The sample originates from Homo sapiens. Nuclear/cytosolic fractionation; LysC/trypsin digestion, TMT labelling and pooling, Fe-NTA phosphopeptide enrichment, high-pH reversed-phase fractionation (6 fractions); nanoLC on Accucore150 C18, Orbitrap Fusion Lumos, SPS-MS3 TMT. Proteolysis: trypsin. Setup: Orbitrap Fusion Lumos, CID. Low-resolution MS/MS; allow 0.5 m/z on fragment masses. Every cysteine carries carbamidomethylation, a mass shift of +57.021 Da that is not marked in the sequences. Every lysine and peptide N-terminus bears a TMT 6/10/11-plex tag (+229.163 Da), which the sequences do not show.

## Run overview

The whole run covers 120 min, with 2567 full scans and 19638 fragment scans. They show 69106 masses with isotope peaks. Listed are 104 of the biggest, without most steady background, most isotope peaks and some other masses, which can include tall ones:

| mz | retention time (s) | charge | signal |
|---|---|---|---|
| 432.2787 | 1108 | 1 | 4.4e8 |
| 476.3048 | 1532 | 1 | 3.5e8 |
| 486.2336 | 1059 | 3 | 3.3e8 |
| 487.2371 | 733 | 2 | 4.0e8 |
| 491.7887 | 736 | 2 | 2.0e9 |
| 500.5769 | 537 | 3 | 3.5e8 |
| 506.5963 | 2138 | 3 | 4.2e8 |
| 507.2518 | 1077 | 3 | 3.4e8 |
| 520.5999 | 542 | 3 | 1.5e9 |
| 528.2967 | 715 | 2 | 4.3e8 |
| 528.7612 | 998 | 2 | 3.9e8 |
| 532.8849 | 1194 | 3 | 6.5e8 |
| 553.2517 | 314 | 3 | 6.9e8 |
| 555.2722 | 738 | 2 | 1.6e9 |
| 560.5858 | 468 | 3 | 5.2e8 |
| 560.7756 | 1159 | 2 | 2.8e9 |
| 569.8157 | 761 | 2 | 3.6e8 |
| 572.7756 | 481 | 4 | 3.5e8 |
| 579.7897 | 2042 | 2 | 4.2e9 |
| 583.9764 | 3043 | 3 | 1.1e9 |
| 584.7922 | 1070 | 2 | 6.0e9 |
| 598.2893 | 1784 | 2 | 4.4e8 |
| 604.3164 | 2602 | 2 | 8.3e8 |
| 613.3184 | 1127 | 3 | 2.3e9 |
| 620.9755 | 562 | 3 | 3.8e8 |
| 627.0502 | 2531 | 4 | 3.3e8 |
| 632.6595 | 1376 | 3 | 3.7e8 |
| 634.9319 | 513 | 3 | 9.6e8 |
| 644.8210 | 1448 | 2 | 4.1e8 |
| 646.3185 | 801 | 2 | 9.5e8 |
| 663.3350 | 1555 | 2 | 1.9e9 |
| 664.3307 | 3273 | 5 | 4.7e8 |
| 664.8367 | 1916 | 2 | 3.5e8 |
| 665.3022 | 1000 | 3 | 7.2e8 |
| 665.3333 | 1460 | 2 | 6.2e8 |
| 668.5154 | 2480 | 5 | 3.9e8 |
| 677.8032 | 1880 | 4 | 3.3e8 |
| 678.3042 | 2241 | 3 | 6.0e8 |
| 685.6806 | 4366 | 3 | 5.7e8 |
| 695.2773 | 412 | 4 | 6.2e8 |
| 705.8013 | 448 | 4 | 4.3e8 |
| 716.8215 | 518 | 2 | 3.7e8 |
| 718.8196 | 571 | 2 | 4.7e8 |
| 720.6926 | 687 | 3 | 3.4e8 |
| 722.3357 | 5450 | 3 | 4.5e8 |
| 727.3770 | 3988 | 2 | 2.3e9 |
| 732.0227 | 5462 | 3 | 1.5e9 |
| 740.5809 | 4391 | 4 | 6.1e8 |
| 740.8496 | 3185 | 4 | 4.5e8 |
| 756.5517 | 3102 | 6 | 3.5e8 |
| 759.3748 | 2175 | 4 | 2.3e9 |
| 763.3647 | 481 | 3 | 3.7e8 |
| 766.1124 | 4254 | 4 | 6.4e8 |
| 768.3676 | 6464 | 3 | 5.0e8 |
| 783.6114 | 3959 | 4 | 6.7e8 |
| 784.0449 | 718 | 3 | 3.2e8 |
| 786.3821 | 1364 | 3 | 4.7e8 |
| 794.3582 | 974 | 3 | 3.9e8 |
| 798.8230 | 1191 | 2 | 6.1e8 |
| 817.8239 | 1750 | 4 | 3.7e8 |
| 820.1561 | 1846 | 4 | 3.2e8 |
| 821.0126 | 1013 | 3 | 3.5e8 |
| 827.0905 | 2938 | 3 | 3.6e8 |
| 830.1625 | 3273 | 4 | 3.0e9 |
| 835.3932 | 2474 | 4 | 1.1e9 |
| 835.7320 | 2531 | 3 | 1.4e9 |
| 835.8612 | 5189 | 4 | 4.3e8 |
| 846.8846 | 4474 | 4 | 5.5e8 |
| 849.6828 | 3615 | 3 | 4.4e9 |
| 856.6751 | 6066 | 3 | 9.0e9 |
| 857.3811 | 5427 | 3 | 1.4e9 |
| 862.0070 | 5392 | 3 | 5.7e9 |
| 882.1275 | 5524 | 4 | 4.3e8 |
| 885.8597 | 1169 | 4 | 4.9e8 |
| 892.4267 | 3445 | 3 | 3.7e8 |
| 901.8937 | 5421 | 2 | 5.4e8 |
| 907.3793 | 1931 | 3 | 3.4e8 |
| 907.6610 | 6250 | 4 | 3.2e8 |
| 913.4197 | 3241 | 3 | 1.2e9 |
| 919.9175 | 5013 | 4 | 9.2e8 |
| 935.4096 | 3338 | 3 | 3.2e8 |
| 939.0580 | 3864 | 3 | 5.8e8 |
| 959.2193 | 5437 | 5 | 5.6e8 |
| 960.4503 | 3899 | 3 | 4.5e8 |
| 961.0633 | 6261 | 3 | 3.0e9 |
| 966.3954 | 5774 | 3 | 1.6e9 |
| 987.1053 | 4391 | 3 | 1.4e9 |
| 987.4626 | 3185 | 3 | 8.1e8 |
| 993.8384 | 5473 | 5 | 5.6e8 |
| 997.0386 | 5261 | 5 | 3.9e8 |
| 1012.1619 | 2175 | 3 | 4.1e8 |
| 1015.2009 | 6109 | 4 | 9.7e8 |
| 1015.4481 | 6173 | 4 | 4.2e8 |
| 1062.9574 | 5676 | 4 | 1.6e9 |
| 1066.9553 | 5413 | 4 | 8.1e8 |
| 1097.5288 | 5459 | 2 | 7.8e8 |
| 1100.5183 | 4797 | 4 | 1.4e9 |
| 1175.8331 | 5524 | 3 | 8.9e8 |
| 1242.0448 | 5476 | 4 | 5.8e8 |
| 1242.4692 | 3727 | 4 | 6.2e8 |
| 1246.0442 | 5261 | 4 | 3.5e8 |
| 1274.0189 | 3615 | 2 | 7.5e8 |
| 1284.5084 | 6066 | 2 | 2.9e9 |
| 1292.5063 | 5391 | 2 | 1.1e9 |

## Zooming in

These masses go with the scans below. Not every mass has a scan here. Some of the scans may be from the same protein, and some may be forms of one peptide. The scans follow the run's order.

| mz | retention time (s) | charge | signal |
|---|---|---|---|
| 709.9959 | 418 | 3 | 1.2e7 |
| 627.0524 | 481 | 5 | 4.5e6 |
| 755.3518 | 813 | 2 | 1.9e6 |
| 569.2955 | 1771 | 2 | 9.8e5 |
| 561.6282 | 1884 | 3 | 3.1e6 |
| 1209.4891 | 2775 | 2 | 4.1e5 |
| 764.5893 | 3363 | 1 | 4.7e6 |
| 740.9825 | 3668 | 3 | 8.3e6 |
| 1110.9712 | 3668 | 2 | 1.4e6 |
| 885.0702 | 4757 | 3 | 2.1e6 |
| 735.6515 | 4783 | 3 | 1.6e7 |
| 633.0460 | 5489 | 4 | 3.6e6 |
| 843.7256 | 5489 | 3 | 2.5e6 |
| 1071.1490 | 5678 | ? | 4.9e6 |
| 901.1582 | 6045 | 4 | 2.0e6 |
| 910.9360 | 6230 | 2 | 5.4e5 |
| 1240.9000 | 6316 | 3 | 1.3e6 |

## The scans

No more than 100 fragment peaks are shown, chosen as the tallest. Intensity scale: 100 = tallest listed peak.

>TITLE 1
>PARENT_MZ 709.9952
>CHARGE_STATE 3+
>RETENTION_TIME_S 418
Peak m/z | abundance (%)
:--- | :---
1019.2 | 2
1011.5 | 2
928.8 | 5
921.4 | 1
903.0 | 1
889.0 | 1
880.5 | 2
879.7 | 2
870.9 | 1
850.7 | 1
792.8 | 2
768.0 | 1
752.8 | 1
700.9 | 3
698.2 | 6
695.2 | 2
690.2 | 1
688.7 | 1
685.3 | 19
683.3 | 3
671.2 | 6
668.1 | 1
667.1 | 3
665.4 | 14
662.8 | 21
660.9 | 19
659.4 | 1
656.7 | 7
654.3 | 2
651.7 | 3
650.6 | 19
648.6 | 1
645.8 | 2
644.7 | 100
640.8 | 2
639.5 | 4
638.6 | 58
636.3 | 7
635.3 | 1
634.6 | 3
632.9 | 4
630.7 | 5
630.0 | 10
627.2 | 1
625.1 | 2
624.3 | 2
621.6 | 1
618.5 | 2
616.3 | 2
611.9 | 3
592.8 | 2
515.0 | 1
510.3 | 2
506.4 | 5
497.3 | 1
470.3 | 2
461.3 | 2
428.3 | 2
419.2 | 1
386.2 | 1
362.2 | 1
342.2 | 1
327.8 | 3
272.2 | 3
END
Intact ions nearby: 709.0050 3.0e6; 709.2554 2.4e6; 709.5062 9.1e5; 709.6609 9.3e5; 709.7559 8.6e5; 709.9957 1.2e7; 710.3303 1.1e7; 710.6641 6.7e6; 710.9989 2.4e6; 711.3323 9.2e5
Peptide candidates:
* RPAEATSS[Phospho]PTS[Phospho]PERPR - toss-up
* RPAEAT[Phospho]SSPTS[Phospho]PERPR - long shot
* RPAEATS[Phospho]SPTS[Phospho]PERPR - long shot
Interpreted peaks for the first candidate:
y2 272.2
y5(2+) 327.8
b8-98(2+) 506.4
y5-18 636.3
y11-98(2+) 638.6
b4-18 665.4
b4 683.3
b8-98 1011.5

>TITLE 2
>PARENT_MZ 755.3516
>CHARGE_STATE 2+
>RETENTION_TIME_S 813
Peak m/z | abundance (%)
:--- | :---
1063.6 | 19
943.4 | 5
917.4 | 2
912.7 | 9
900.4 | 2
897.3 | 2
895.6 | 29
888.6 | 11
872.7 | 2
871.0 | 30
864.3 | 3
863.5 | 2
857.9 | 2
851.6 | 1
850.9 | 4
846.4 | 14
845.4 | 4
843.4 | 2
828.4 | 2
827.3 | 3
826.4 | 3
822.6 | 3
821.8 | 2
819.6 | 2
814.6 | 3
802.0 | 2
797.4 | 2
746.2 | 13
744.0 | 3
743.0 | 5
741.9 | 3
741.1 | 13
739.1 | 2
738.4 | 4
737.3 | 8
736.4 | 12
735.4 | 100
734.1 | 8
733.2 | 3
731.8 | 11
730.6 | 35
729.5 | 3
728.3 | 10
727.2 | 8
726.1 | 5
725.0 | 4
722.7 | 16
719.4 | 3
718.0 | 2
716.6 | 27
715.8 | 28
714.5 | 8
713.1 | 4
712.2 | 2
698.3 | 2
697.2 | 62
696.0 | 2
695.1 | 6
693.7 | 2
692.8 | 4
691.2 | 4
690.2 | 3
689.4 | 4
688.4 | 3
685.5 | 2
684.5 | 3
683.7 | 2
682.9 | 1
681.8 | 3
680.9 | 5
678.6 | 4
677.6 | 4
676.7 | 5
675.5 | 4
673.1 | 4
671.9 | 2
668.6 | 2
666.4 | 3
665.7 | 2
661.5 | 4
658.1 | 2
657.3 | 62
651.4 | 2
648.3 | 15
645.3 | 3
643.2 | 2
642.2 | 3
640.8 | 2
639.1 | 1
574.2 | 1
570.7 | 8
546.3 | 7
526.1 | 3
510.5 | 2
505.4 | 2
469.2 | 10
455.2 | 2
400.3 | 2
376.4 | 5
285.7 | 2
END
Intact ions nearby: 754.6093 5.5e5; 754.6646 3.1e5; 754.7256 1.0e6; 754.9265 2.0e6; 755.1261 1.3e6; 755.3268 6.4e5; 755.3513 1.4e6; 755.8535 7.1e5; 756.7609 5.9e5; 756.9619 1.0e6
Peptide candidates:
* AVS[Phospho]PSSS[Phospho]EK - toss-up
* AVS[Phospho]PSS[Phospho]SEK - long shot
* AVS[Phospho]PS[Phospho]SSEK - long shot
Interpreted peaks for the first candidate:
y1 376.4
b3-98 469.2
y2 505.4
y4-98 661.5
prec-18(2+) 746.2
y6-98 845.4
y5 846.4
y6 943.4

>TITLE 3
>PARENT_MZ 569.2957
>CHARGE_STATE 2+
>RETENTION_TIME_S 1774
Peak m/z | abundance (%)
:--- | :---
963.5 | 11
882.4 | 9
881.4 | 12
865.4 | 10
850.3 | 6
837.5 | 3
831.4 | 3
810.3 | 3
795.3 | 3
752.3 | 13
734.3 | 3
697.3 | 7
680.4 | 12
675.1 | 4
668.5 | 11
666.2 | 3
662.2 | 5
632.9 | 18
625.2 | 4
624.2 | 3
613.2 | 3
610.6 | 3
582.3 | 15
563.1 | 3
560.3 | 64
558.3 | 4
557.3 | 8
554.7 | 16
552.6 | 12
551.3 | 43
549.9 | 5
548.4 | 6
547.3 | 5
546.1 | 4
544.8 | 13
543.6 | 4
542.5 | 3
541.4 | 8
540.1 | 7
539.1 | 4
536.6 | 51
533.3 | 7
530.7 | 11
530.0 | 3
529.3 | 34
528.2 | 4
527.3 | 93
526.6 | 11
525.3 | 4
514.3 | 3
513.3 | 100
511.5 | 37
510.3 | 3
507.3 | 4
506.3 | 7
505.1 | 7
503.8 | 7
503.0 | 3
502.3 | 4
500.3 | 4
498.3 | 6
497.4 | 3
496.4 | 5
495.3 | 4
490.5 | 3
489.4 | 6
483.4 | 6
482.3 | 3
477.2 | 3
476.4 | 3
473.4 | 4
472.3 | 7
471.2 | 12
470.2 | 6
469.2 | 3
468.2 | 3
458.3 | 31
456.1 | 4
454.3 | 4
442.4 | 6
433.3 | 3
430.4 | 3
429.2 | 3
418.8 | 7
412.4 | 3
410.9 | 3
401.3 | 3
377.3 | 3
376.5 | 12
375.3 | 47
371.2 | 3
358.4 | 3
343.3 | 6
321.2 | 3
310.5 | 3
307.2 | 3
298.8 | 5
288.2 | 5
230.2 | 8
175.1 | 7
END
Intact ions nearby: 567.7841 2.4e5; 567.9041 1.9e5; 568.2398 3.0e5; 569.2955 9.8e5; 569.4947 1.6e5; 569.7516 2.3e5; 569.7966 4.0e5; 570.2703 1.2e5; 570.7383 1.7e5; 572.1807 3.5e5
Peptide candidates:
* LDS[Phospho]PQIR - near certain
Interpreted peaks:
y1 175.1
y2 288.2
b1 343.3
b2 458.3
y4 513.3
y4 13C 514.3
b3-98 527.3
b3-98 13C 528.2
prec-18(2+) 560.3
y5-98 582.3
b3 625.2
y5 680.4
y6-98 697.3
b5-98 752.3
b6-98 865.4
b6 963.5

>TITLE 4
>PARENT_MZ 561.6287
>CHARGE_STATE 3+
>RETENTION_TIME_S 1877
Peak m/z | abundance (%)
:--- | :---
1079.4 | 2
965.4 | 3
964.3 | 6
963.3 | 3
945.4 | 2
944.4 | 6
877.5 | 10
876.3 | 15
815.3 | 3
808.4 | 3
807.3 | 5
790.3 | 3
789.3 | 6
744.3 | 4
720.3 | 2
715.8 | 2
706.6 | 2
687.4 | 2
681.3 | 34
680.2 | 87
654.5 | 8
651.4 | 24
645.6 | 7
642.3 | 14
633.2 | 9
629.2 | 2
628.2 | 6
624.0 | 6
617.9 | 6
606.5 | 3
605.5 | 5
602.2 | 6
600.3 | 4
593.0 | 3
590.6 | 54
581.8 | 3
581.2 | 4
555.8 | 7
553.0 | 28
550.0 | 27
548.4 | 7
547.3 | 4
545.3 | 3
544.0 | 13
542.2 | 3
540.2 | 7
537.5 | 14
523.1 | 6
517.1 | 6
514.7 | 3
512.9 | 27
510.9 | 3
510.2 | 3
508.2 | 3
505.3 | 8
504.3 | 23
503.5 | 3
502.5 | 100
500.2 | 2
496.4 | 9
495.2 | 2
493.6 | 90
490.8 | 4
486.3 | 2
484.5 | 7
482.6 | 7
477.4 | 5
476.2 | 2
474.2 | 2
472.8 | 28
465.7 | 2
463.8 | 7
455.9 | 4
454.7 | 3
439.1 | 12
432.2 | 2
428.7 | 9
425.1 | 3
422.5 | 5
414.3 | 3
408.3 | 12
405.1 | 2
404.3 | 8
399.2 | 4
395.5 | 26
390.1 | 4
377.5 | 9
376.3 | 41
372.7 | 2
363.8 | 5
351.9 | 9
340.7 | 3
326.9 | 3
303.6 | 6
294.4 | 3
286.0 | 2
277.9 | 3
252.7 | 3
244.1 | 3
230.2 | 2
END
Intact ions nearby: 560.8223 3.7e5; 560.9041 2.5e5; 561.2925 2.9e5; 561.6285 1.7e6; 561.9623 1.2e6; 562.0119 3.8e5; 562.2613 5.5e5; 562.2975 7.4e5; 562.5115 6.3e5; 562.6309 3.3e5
Peptide candidates:
* SS[Phospho]PVPVSDTQK - likely
* S[Phospho]SPVPVSDTQK - long shot
Interpreted peaks for the first candidate:
y1 376.3
y1 13C 377.5
b6(2+) 439.1
y7(2+) 502.5
y2 504.3
y2 13C 505.3
b9(2+) 590.6
b10(2+) 654.5
b4 680.2
b4 13C 681.3
y4 720.3
y5 807.3
y5 13C 808.4
b6 876.3
b6 13C 877.5
b7 963.3

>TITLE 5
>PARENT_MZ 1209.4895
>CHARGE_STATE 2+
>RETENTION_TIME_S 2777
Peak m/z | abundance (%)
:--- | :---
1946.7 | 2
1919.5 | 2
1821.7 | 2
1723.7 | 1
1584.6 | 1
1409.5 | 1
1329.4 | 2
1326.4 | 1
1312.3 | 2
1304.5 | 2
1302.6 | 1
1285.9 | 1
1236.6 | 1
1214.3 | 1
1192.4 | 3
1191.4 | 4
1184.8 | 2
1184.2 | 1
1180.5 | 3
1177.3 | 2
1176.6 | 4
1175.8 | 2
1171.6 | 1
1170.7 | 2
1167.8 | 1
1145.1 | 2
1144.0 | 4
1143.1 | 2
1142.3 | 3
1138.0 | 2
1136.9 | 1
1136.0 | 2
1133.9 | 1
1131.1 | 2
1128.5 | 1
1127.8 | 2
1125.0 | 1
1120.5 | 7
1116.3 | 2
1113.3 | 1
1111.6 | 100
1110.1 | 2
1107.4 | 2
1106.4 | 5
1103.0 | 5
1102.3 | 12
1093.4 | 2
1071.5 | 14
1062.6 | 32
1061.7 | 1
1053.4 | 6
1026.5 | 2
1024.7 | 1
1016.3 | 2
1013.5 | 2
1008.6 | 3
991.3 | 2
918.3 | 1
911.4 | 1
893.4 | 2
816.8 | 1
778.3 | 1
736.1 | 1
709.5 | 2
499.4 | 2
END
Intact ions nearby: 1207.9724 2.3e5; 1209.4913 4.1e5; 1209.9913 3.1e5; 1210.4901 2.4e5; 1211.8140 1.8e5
Peptide candidates:
* LRPIS[Phospho]DDS[Phospho]ES[Phospho]IEESDTR - likely
* LRPIS[Phospho]DDS[Phospho]ESIEES[Phospho]DTR - long shot
* LRPIS[Phospho]DDS[Phospho]ESIEESDT[Phospho]R - long shot
Interpreted peaks for the first candidate:
b4 709.5
b6-98 893.4
b7-98 1008.6
b15(2+) 1071.5
b7 1106.4
b7 13C 1107.4
b9-98 1304.5
y11-98 1329.4
b11-98 1584.6

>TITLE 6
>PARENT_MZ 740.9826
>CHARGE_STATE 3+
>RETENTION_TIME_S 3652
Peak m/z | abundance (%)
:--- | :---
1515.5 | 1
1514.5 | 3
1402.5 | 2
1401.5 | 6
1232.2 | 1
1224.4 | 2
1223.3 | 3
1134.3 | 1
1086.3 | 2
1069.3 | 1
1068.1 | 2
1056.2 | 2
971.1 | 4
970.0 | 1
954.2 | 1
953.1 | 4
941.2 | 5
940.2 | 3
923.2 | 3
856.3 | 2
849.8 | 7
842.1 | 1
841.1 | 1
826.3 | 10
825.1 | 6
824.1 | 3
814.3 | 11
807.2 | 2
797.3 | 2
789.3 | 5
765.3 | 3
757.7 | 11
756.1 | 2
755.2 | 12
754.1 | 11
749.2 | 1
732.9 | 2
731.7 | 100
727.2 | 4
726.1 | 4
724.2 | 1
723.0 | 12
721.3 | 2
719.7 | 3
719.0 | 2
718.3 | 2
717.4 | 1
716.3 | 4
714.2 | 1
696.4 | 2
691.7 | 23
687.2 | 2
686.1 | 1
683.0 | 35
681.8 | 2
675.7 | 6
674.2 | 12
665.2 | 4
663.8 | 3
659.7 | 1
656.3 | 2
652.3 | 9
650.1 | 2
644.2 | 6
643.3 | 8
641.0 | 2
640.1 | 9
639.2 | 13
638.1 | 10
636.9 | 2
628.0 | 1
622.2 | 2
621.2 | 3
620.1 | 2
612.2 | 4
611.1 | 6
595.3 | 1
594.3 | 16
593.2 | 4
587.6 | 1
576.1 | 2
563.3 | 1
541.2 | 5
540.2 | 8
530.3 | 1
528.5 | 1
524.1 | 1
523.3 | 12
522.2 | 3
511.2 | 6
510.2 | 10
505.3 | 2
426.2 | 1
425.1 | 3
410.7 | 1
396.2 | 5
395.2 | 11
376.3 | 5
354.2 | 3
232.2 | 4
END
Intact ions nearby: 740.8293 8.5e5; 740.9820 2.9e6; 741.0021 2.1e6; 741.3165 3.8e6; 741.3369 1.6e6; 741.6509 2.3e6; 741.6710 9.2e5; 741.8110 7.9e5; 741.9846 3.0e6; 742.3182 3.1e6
Peptide candidates:
* EY[Phospho]DS[Phospho]GDTDEIIAM[Oxidation]K - likely
* EYDS[Phospho]GDT[Phospho]DEIIAM[Oxidation]K - long shot
Interpreted peaks for the first candidate:
y4(2+) 354.2
y1 376.3
y2 523.3
y2 13C 524.1
y3 594.3
y3 13C 595.3
b9-98(2+) 652.3
b10(2+) 757.7
b11-98(2+) 765.3
b11(2+) 814.3
b12(2+) 849.8
b5 941.2
b6 1056.2
b9 1401.5
b9 13C 1402.5
b10 1514.5
b10 13C 1515.5

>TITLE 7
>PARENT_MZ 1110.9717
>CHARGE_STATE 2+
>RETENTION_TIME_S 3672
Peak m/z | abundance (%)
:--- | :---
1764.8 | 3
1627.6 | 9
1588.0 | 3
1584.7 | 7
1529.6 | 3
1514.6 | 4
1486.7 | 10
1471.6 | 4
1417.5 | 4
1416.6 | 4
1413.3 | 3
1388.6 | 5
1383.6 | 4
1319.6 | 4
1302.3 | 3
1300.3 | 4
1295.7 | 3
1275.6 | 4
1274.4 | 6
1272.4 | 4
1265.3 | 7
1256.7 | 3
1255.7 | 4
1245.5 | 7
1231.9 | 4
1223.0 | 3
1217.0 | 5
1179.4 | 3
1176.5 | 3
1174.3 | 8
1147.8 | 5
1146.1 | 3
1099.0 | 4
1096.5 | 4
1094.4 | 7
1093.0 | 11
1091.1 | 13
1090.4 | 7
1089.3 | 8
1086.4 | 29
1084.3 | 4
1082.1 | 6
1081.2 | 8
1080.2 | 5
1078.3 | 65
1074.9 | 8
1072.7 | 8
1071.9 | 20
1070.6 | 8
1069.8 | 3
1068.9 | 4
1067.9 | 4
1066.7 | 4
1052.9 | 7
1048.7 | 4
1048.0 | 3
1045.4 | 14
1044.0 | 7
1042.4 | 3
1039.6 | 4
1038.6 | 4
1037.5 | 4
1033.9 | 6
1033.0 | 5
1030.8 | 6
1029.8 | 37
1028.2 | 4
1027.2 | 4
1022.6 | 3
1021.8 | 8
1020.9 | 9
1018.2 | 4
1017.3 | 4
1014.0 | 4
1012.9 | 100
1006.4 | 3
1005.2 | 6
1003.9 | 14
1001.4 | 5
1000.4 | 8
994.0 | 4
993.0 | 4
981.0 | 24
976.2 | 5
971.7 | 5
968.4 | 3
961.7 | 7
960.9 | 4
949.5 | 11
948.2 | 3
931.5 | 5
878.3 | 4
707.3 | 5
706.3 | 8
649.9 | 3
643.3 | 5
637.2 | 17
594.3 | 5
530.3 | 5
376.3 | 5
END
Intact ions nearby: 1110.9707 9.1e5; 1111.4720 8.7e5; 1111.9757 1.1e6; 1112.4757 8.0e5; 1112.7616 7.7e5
Peptide candidates:
* EYDS[Phospho]GDT[Phospho]DEIIAM[Oxidation]K - very likely
Interpreted peaks:
y1 376.3
y3 594.3
b3 637.2
b4-98 706.3
b6-98 878.3
y6-18 931.5
y6 949.5
b6 976.2
b8-98 1174.3
y8 1245.5
b8 1272.4
y10-98 1319.6
b10-98 1416.6
y11-98 1486.7
b10 1514.6
b11-98 1529.6
y11 1584.7
b11 1627.6
y13-98 1764.8

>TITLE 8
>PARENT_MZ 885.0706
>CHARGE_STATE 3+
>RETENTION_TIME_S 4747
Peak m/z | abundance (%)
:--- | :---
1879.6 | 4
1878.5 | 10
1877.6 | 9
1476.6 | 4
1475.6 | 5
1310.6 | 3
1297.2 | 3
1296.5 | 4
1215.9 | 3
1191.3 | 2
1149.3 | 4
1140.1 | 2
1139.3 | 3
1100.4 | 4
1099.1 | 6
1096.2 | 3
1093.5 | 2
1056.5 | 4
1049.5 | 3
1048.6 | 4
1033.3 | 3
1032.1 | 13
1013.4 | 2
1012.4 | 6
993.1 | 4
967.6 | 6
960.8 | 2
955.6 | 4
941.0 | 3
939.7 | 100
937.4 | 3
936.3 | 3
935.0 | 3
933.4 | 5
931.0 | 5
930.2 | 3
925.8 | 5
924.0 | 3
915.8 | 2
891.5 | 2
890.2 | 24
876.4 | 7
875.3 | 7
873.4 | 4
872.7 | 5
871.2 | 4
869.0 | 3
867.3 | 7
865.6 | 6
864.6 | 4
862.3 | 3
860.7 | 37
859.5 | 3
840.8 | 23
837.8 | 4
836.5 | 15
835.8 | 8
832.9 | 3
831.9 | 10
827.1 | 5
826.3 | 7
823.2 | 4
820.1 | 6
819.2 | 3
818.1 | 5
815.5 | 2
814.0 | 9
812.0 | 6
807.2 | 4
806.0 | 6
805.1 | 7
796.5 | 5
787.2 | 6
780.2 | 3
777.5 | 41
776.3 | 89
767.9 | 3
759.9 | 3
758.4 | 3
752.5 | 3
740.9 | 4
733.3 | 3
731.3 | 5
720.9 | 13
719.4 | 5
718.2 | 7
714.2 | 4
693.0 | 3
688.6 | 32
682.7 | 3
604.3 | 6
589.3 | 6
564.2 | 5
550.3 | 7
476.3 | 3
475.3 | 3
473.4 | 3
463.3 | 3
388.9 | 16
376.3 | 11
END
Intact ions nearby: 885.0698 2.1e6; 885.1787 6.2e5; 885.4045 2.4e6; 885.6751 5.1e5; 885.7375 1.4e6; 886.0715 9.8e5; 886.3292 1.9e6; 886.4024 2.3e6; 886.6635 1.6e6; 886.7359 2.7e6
Peptide candidates:
* MDIETNDTFS[Phospho]DEAVPESSK - likely
* MDIETNDT[Phospho]FSDEAVPESSK - long shot
Interpreted peaks for the first candidate:
y1 376.3
y5(2+) 388.9
y2 463.3
b2 476.3
y3 550.3
b3 589.3
b4 718.2
b11-98(2+) 740.9
y5-18 758.4
y5 776.3
y5 13C 777.5
y13-98(2+) 812.0
b13-98(2+) 840.8
y13(2+) 860.7
y14-98(2+) 869.0
y6 875.3
b13(2+) or b14-98(2+) 890.2
b6 933.4
b14(2+) 939.7
b7 1048.6
b7 13C 1049.5
b8 1149.3
b9 1296.5
b14 1877.6
b14 13C 1878.5

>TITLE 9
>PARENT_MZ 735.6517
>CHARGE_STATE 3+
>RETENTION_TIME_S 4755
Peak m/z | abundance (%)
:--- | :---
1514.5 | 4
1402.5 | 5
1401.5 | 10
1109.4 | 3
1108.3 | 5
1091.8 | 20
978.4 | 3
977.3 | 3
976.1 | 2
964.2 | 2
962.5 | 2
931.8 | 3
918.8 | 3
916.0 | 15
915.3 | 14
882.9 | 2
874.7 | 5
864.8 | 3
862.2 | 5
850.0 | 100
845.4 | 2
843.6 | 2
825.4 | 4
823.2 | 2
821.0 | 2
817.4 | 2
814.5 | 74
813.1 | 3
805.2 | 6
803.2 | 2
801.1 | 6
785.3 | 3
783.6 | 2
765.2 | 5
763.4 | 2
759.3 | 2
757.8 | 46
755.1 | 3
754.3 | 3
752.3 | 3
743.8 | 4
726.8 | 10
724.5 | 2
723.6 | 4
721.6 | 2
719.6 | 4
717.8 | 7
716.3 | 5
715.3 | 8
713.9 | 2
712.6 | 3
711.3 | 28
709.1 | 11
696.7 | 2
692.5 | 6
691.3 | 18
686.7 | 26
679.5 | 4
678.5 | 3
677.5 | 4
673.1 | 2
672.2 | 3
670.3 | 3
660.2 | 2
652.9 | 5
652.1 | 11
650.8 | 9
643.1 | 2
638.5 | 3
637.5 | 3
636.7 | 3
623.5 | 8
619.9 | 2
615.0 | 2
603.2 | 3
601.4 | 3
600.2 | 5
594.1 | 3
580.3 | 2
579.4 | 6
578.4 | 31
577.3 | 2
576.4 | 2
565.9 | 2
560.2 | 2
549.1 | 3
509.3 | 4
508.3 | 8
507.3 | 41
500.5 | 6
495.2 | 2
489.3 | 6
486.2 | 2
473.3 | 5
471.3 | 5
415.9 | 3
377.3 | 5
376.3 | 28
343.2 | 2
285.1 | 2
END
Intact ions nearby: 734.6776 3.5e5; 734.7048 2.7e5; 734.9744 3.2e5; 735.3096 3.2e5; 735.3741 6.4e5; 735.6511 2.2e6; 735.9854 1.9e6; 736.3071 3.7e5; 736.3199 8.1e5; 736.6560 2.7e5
Compared with scan 7, the neutral mass is about 16.00 Da lighter. The peaks in common include scan 7's b10 and y1. Moved by the same mass: that scan's y3 to 578.4.
Peptide candidates:
* EYDS[Phospho]GDT[Phospho]DEIIAMK - toss-up
* EY[Phospho]DS[Phospho]GDTDEIIAMK - toss-up
Interpreted peaks for the first candidate:
y1 376.3
y1 13C 377.3
y2 507.3
y2 13C 508.3
y3 578.4
b9-98(2+) or y10-98(2+) 652.1
y4 691.3
y4 13C 692.5
b10-98(2+) 709.1
b10(2+) 757.8
b5-98 763.4
b11(2+) 814.5
b12(2+) 850.0
b9 1401.5
b9 13C 1402.5
b10 1514.5

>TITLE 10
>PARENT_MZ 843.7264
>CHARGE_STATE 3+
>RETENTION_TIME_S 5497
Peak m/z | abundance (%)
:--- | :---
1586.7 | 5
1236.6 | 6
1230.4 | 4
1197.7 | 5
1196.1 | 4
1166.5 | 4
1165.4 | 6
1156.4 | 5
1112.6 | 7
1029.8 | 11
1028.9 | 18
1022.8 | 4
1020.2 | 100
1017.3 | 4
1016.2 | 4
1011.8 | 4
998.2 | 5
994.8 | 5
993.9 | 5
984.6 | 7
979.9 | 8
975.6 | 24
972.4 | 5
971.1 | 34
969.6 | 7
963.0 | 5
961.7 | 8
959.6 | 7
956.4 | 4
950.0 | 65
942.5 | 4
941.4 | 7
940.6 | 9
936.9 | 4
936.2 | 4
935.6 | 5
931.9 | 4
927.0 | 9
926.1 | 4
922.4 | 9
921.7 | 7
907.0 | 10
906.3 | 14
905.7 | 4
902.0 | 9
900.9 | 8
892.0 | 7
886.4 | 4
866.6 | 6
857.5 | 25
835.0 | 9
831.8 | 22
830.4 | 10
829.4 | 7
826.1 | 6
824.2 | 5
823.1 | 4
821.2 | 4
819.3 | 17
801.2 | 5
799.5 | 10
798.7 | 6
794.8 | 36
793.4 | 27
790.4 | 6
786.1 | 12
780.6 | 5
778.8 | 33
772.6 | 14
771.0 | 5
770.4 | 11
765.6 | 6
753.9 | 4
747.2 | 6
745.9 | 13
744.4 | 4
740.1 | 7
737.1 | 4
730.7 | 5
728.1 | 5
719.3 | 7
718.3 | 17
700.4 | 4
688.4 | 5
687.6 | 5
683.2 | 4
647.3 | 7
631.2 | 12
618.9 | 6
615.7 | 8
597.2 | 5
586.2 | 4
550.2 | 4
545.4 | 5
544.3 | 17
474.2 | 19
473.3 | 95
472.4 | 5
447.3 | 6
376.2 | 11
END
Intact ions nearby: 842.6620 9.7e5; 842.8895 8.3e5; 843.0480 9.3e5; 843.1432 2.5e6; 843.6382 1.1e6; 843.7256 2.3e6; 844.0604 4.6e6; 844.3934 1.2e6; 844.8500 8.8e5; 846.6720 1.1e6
Peptide candidates:
* VEQALS[Phospho]EVAS[Phospho]S[Phospho]LQSSAPK - very likely
Interpreted peaks:
y1 376.2
y2 473.3
y2 13C 474.2
y3 544.3
y3 13C 545.4
b3 586.2
b9(2+) 618.9
y4 631.2
y9(2+) 647.3
y5-18 700.4
y5 718.3
y5 13C 719.3
b5 770.4
b11(2+) 786.1
b12-98(2+) 793.4
y6-17 829.4
y13-98(2+) 831.8
b13-98(2+) 857.5
b14-98(2+) 900.9
b13(2+) 906.3
y14(2+) 936.9
b14(2+) 950.0
y7 959.6
y15(2+) 972.4
b16-98(2+) 979.9
b16-18(2+) 1020.2
b16(2+) or b17-98(2+) 1028.9
b8 1165.4
b8 13C 1166.5
b9 1236.6

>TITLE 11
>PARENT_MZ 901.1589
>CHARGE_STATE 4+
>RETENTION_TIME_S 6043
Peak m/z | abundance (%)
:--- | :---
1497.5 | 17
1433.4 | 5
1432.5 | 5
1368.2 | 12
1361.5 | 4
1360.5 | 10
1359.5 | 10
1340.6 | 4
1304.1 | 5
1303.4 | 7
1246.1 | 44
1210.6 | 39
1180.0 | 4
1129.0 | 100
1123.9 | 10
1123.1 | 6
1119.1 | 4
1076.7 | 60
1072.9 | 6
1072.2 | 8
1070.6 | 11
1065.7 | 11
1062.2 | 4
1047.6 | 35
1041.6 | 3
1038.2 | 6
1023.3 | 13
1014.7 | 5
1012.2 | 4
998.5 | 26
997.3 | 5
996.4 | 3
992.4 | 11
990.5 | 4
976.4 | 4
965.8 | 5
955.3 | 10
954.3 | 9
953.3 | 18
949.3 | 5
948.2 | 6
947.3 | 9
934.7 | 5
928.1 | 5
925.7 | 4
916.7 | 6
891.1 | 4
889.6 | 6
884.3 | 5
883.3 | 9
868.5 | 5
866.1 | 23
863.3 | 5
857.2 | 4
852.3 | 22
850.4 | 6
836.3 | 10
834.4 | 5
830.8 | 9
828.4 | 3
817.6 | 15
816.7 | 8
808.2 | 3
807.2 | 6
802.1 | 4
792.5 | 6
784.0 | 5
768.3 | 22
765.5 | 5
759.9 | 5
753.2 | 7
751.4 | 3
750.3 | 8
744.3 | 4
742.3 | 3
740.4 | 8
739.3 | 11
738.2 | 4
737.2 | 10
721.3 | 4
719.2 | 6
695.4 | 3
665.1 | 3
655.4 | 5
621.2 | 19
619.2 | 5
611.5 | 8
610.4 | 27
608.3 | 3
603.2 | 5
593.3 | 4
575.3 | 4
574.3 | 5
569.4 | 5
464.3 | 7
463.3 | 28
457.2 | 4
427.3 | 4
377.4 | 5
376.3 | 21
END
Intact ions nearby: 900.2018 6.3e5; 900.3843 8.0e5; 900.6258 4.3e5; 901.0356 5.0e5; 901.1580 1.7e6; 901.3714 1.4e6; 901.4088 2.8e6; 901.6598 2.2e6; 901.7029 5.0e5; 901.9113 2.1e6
Peptide candidates:
* DEETYETFDPPLHS[Phospho]TAIYADEEEFSK - toss-up
* DEETYETFDPPLHST[Phospho]AIYADEEEFSK - long shot
* DEET[Phospho]YETFDPPLHSTAIYADEEEFSK - long shot
* DEETYET[Phospho]FDPPLHSTAIYADEEEFSK - long shot
Interpreted peaks for the first candidate:
y1 376.3
y1 13C 377.4
y2 463.3
y2 13C 464.3
b3 603.2
y3 610.4
y3 13C 611.5
y4 739.3
y5 868.5
b6 996.4
b17(2+) 1129.0
b9 1359.5
b9 13C 1360.5
y21(2+) 1368.2

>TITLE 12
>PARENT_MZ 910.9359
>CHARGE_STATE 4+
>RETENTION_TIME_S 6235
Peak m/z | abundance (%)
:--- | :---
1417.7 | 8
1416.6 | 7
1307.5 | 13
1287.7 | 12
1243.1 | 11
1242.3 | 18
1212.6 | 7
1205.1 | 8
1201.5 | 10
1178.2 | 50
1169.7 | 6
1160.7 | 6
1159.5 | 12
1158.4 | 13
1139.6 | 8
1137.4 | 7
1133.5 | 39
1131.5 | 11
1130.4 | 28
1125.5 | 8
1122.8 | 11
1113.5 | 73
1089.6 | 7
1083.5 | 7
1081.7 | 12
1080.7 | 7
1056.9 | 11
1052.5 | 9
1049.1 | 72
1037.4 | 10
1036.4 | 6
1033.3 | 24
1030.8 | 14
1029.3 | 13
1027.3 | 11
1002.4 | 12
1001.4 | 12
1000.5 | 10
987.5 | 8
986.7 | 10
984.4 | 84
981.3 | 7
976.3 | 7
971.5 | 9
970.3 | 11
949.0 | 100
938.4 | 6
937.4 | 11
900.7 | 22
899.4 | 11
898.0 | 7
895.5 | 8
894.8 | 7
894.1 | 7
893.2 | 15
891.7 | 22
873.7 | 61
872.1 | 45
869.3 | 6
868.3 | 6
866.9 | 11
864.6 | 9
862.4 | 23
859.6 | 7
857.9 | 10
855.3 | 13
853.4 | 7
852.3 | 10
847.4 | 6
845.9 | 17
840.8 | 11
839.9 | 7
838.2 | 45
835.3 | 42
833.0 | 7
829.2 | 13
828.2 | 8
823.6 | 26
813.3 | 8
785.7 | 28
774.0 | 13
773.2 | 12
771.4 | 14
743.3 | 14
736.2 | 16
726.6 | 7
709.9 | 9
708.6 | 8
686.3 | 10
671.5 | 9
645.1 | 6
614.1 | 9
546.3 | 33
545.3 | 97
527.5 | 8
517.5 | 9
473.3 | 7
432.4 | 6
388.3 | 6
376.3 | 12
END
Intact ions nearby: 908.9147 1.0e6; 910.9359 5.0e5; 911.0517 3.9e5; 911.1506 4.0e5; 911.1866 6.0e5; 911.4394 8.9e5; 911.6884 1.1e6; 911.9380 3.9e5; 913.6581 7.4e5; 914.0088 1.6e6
Peptide candidates:
* TTIPEEEEEEEEAAGVVVEEELFHQQGTPR - near certain
Interpreted peaks:
b2 432.4
a3 517.5
b3-18 527.5
b3 545.3
b3 13C 546.3
y11(2+) 671.5
y6 686.3
b5 771.4
y21(3+) or y13(2+) 785.7
y7 823.6
y14(2+) 835.3
b12(2+) 838.2
b13(2+) 873.7
b6 900.7
b15(2+) 937.4
y18(2+) 984.4
y9 1083.5
y20(2+) 1113.5
y10 1212.6
y22(2+) 1242.3
b9 1287.7
b10 1416.6

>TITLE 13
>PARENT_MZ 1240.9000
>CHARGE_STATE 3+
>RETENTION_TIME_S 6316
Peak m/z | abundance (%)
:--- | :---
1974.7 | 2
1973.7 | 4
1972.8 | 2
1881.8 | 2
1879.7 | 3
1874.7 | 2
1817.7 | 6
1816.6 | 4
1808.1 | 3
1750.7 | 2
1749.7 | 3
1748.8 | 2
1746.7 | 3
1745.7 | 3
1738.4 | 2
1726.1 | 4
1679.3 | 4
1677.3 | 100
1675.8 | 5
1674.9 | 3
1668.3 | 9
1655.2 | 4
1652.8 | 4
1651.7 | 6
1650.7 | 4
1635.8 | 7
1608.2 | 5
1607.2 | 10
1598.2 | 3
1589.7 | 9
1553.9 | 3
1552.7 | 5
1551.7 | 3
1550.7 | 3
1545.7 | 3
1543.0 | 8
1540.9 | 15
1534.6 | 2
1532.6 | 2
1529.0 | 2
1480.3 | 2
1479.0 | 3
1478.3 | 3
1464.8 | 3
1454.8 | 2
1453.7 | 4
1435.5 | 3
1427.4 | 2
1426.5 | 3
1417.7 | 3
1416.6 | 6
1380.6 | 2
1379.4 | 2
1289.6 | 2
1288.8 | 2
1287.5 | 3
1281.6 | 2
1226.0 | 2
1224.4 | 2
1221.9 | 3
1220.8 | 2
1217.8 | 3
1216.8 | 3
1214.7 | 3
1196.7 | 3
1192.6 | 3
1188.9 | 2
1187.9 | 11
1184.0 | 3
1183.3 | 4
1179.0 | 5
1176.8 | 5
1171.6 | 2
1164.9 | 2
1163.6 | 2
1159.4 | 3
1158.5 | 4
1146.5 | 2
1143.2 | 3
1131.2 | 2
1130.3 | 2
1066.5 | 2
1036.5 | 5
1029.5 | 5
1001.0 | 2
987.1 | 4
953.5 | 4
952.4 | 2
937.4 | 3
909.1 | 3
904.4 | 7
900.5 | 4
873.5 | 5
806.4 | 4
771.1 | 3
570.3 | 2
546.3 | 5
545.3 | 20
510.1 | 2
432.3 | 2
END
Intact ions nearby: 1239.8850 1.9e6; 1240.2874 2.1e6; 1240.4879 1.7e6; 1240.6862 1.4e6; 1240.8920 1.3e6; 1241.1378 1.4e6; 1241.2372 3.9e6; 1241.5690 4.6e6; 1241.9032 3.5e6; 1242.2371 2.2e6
Compared with scan 12, this peptide measures about 79.96 Da heavier. Recurring here: scan 12's b2, b3, b6, b9 and b10. Moved by the same mass: scan 12's y9 to 1163.6.
Peptide candidates:
* TTIPEEEEEEEEAAGVVVEEELFHQQGT[Phospho]PR - near certain
Interpreted peaks:
b2 432.3
y4 510.1
b3 545.3
b3 13C 546.3
b6 900.5
y8-98 952.4
b7 1029.5
b8 1158.5
b8 13C 1159.4
y9 1163.6
b9 1287.5
b10 1416.6
b10 13C 1417.7
b24(2+) 1478.3
y12-18 1532.6
b11 1545.7
y12 1550.7
y13-98 1551.7
y14-98 1650.7
b13 1745.7
b13 13C 1746.7
y14 1748.8
b16 1972.8

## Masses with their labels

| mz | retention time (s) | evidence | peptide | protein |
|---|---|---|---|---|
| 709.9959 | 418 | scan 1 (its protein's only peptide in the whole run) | RPAEATSS[Phospho]PTS[Phospho]PERPR (site uncertain) | MMTAG2 (rests on one peptide) |
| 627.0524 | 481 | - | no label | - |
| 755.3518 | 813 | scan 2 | AVS[Phospho]PSSS[Phospho]EK (site uncertain) | NOL8 |
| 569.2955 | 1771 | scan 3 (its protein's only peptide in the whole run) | LDS[Phospho]PQIR | SRGAP2 (rests on one peptide) |
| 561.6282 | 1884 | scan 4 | SS[Phospho]PVPVSDTQK (site uncertain) | NOL8 |
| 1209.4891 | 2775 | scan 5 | LRPIS[Phospho]DDS[Phospho]ES[Phospho]IEESDTR (site uncertain) | CENPU |
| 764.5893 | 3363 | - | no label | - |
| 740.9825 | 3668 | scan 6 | EY[Phospho]DS[Phospho]GDTDEIIAM[Oxidation]K (site uncertain) | NOL8 |
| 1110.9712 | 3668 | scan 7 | EYDS[Phospho]GDT[Phospho]DEIIAM[Oxidation]K | NOL8 |
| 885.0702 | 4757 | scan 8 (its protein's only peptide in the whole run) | MDIETNDTFS[Phospho]DEAVPESSK (site uncertain) | NBN (rests on one peptide) |
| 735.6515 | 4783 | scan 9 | EYDS[Phospho]GDT[Phospho]DEIIAMK (site uncertain) | NOL8 |
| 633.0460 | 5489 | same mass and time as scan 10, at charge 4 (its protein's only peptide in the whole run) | VEQALS[Phospho]EVAS[Phospho]S[Phospho]LQSSAPK | TTC7B (rests on one peptide) |
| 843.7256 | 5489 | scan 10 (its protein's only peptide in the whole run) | VEQALS[Phospho]EVAS[Phospho]S[Phospho]LQSSAPK | TTC7B (rests on one peptide) |
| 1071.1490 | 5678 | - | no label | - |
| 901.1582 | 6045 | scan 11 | DEETYETFDPPLHS[Phospho]TAIYADEEEFSK (site uncertain) | CENPU |
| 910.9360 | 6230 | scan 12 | TTIPEEEEEEEEAAGVVVEEELFHQQGTPR | LMNB1 |
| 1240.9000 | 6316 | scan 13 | TTIPEEEEEEEEAAGVVVEEELFHQQGT[Phospho]PR | LMNB1 |

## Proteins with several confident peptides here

- Scans 2, 4, 6, 7 and 9: 3 peptides of Nucleolar protein 8 (NOL8, Q76FK4). These scans cover residues 267-277, 375-388 and 658-666 of its 1167 residues.
- Scans 5 and 11: 2 peptides of Centromere protein U (CENPU, Q71F23). These scans cover residues 64-89 and 132-148 of its 418 residues.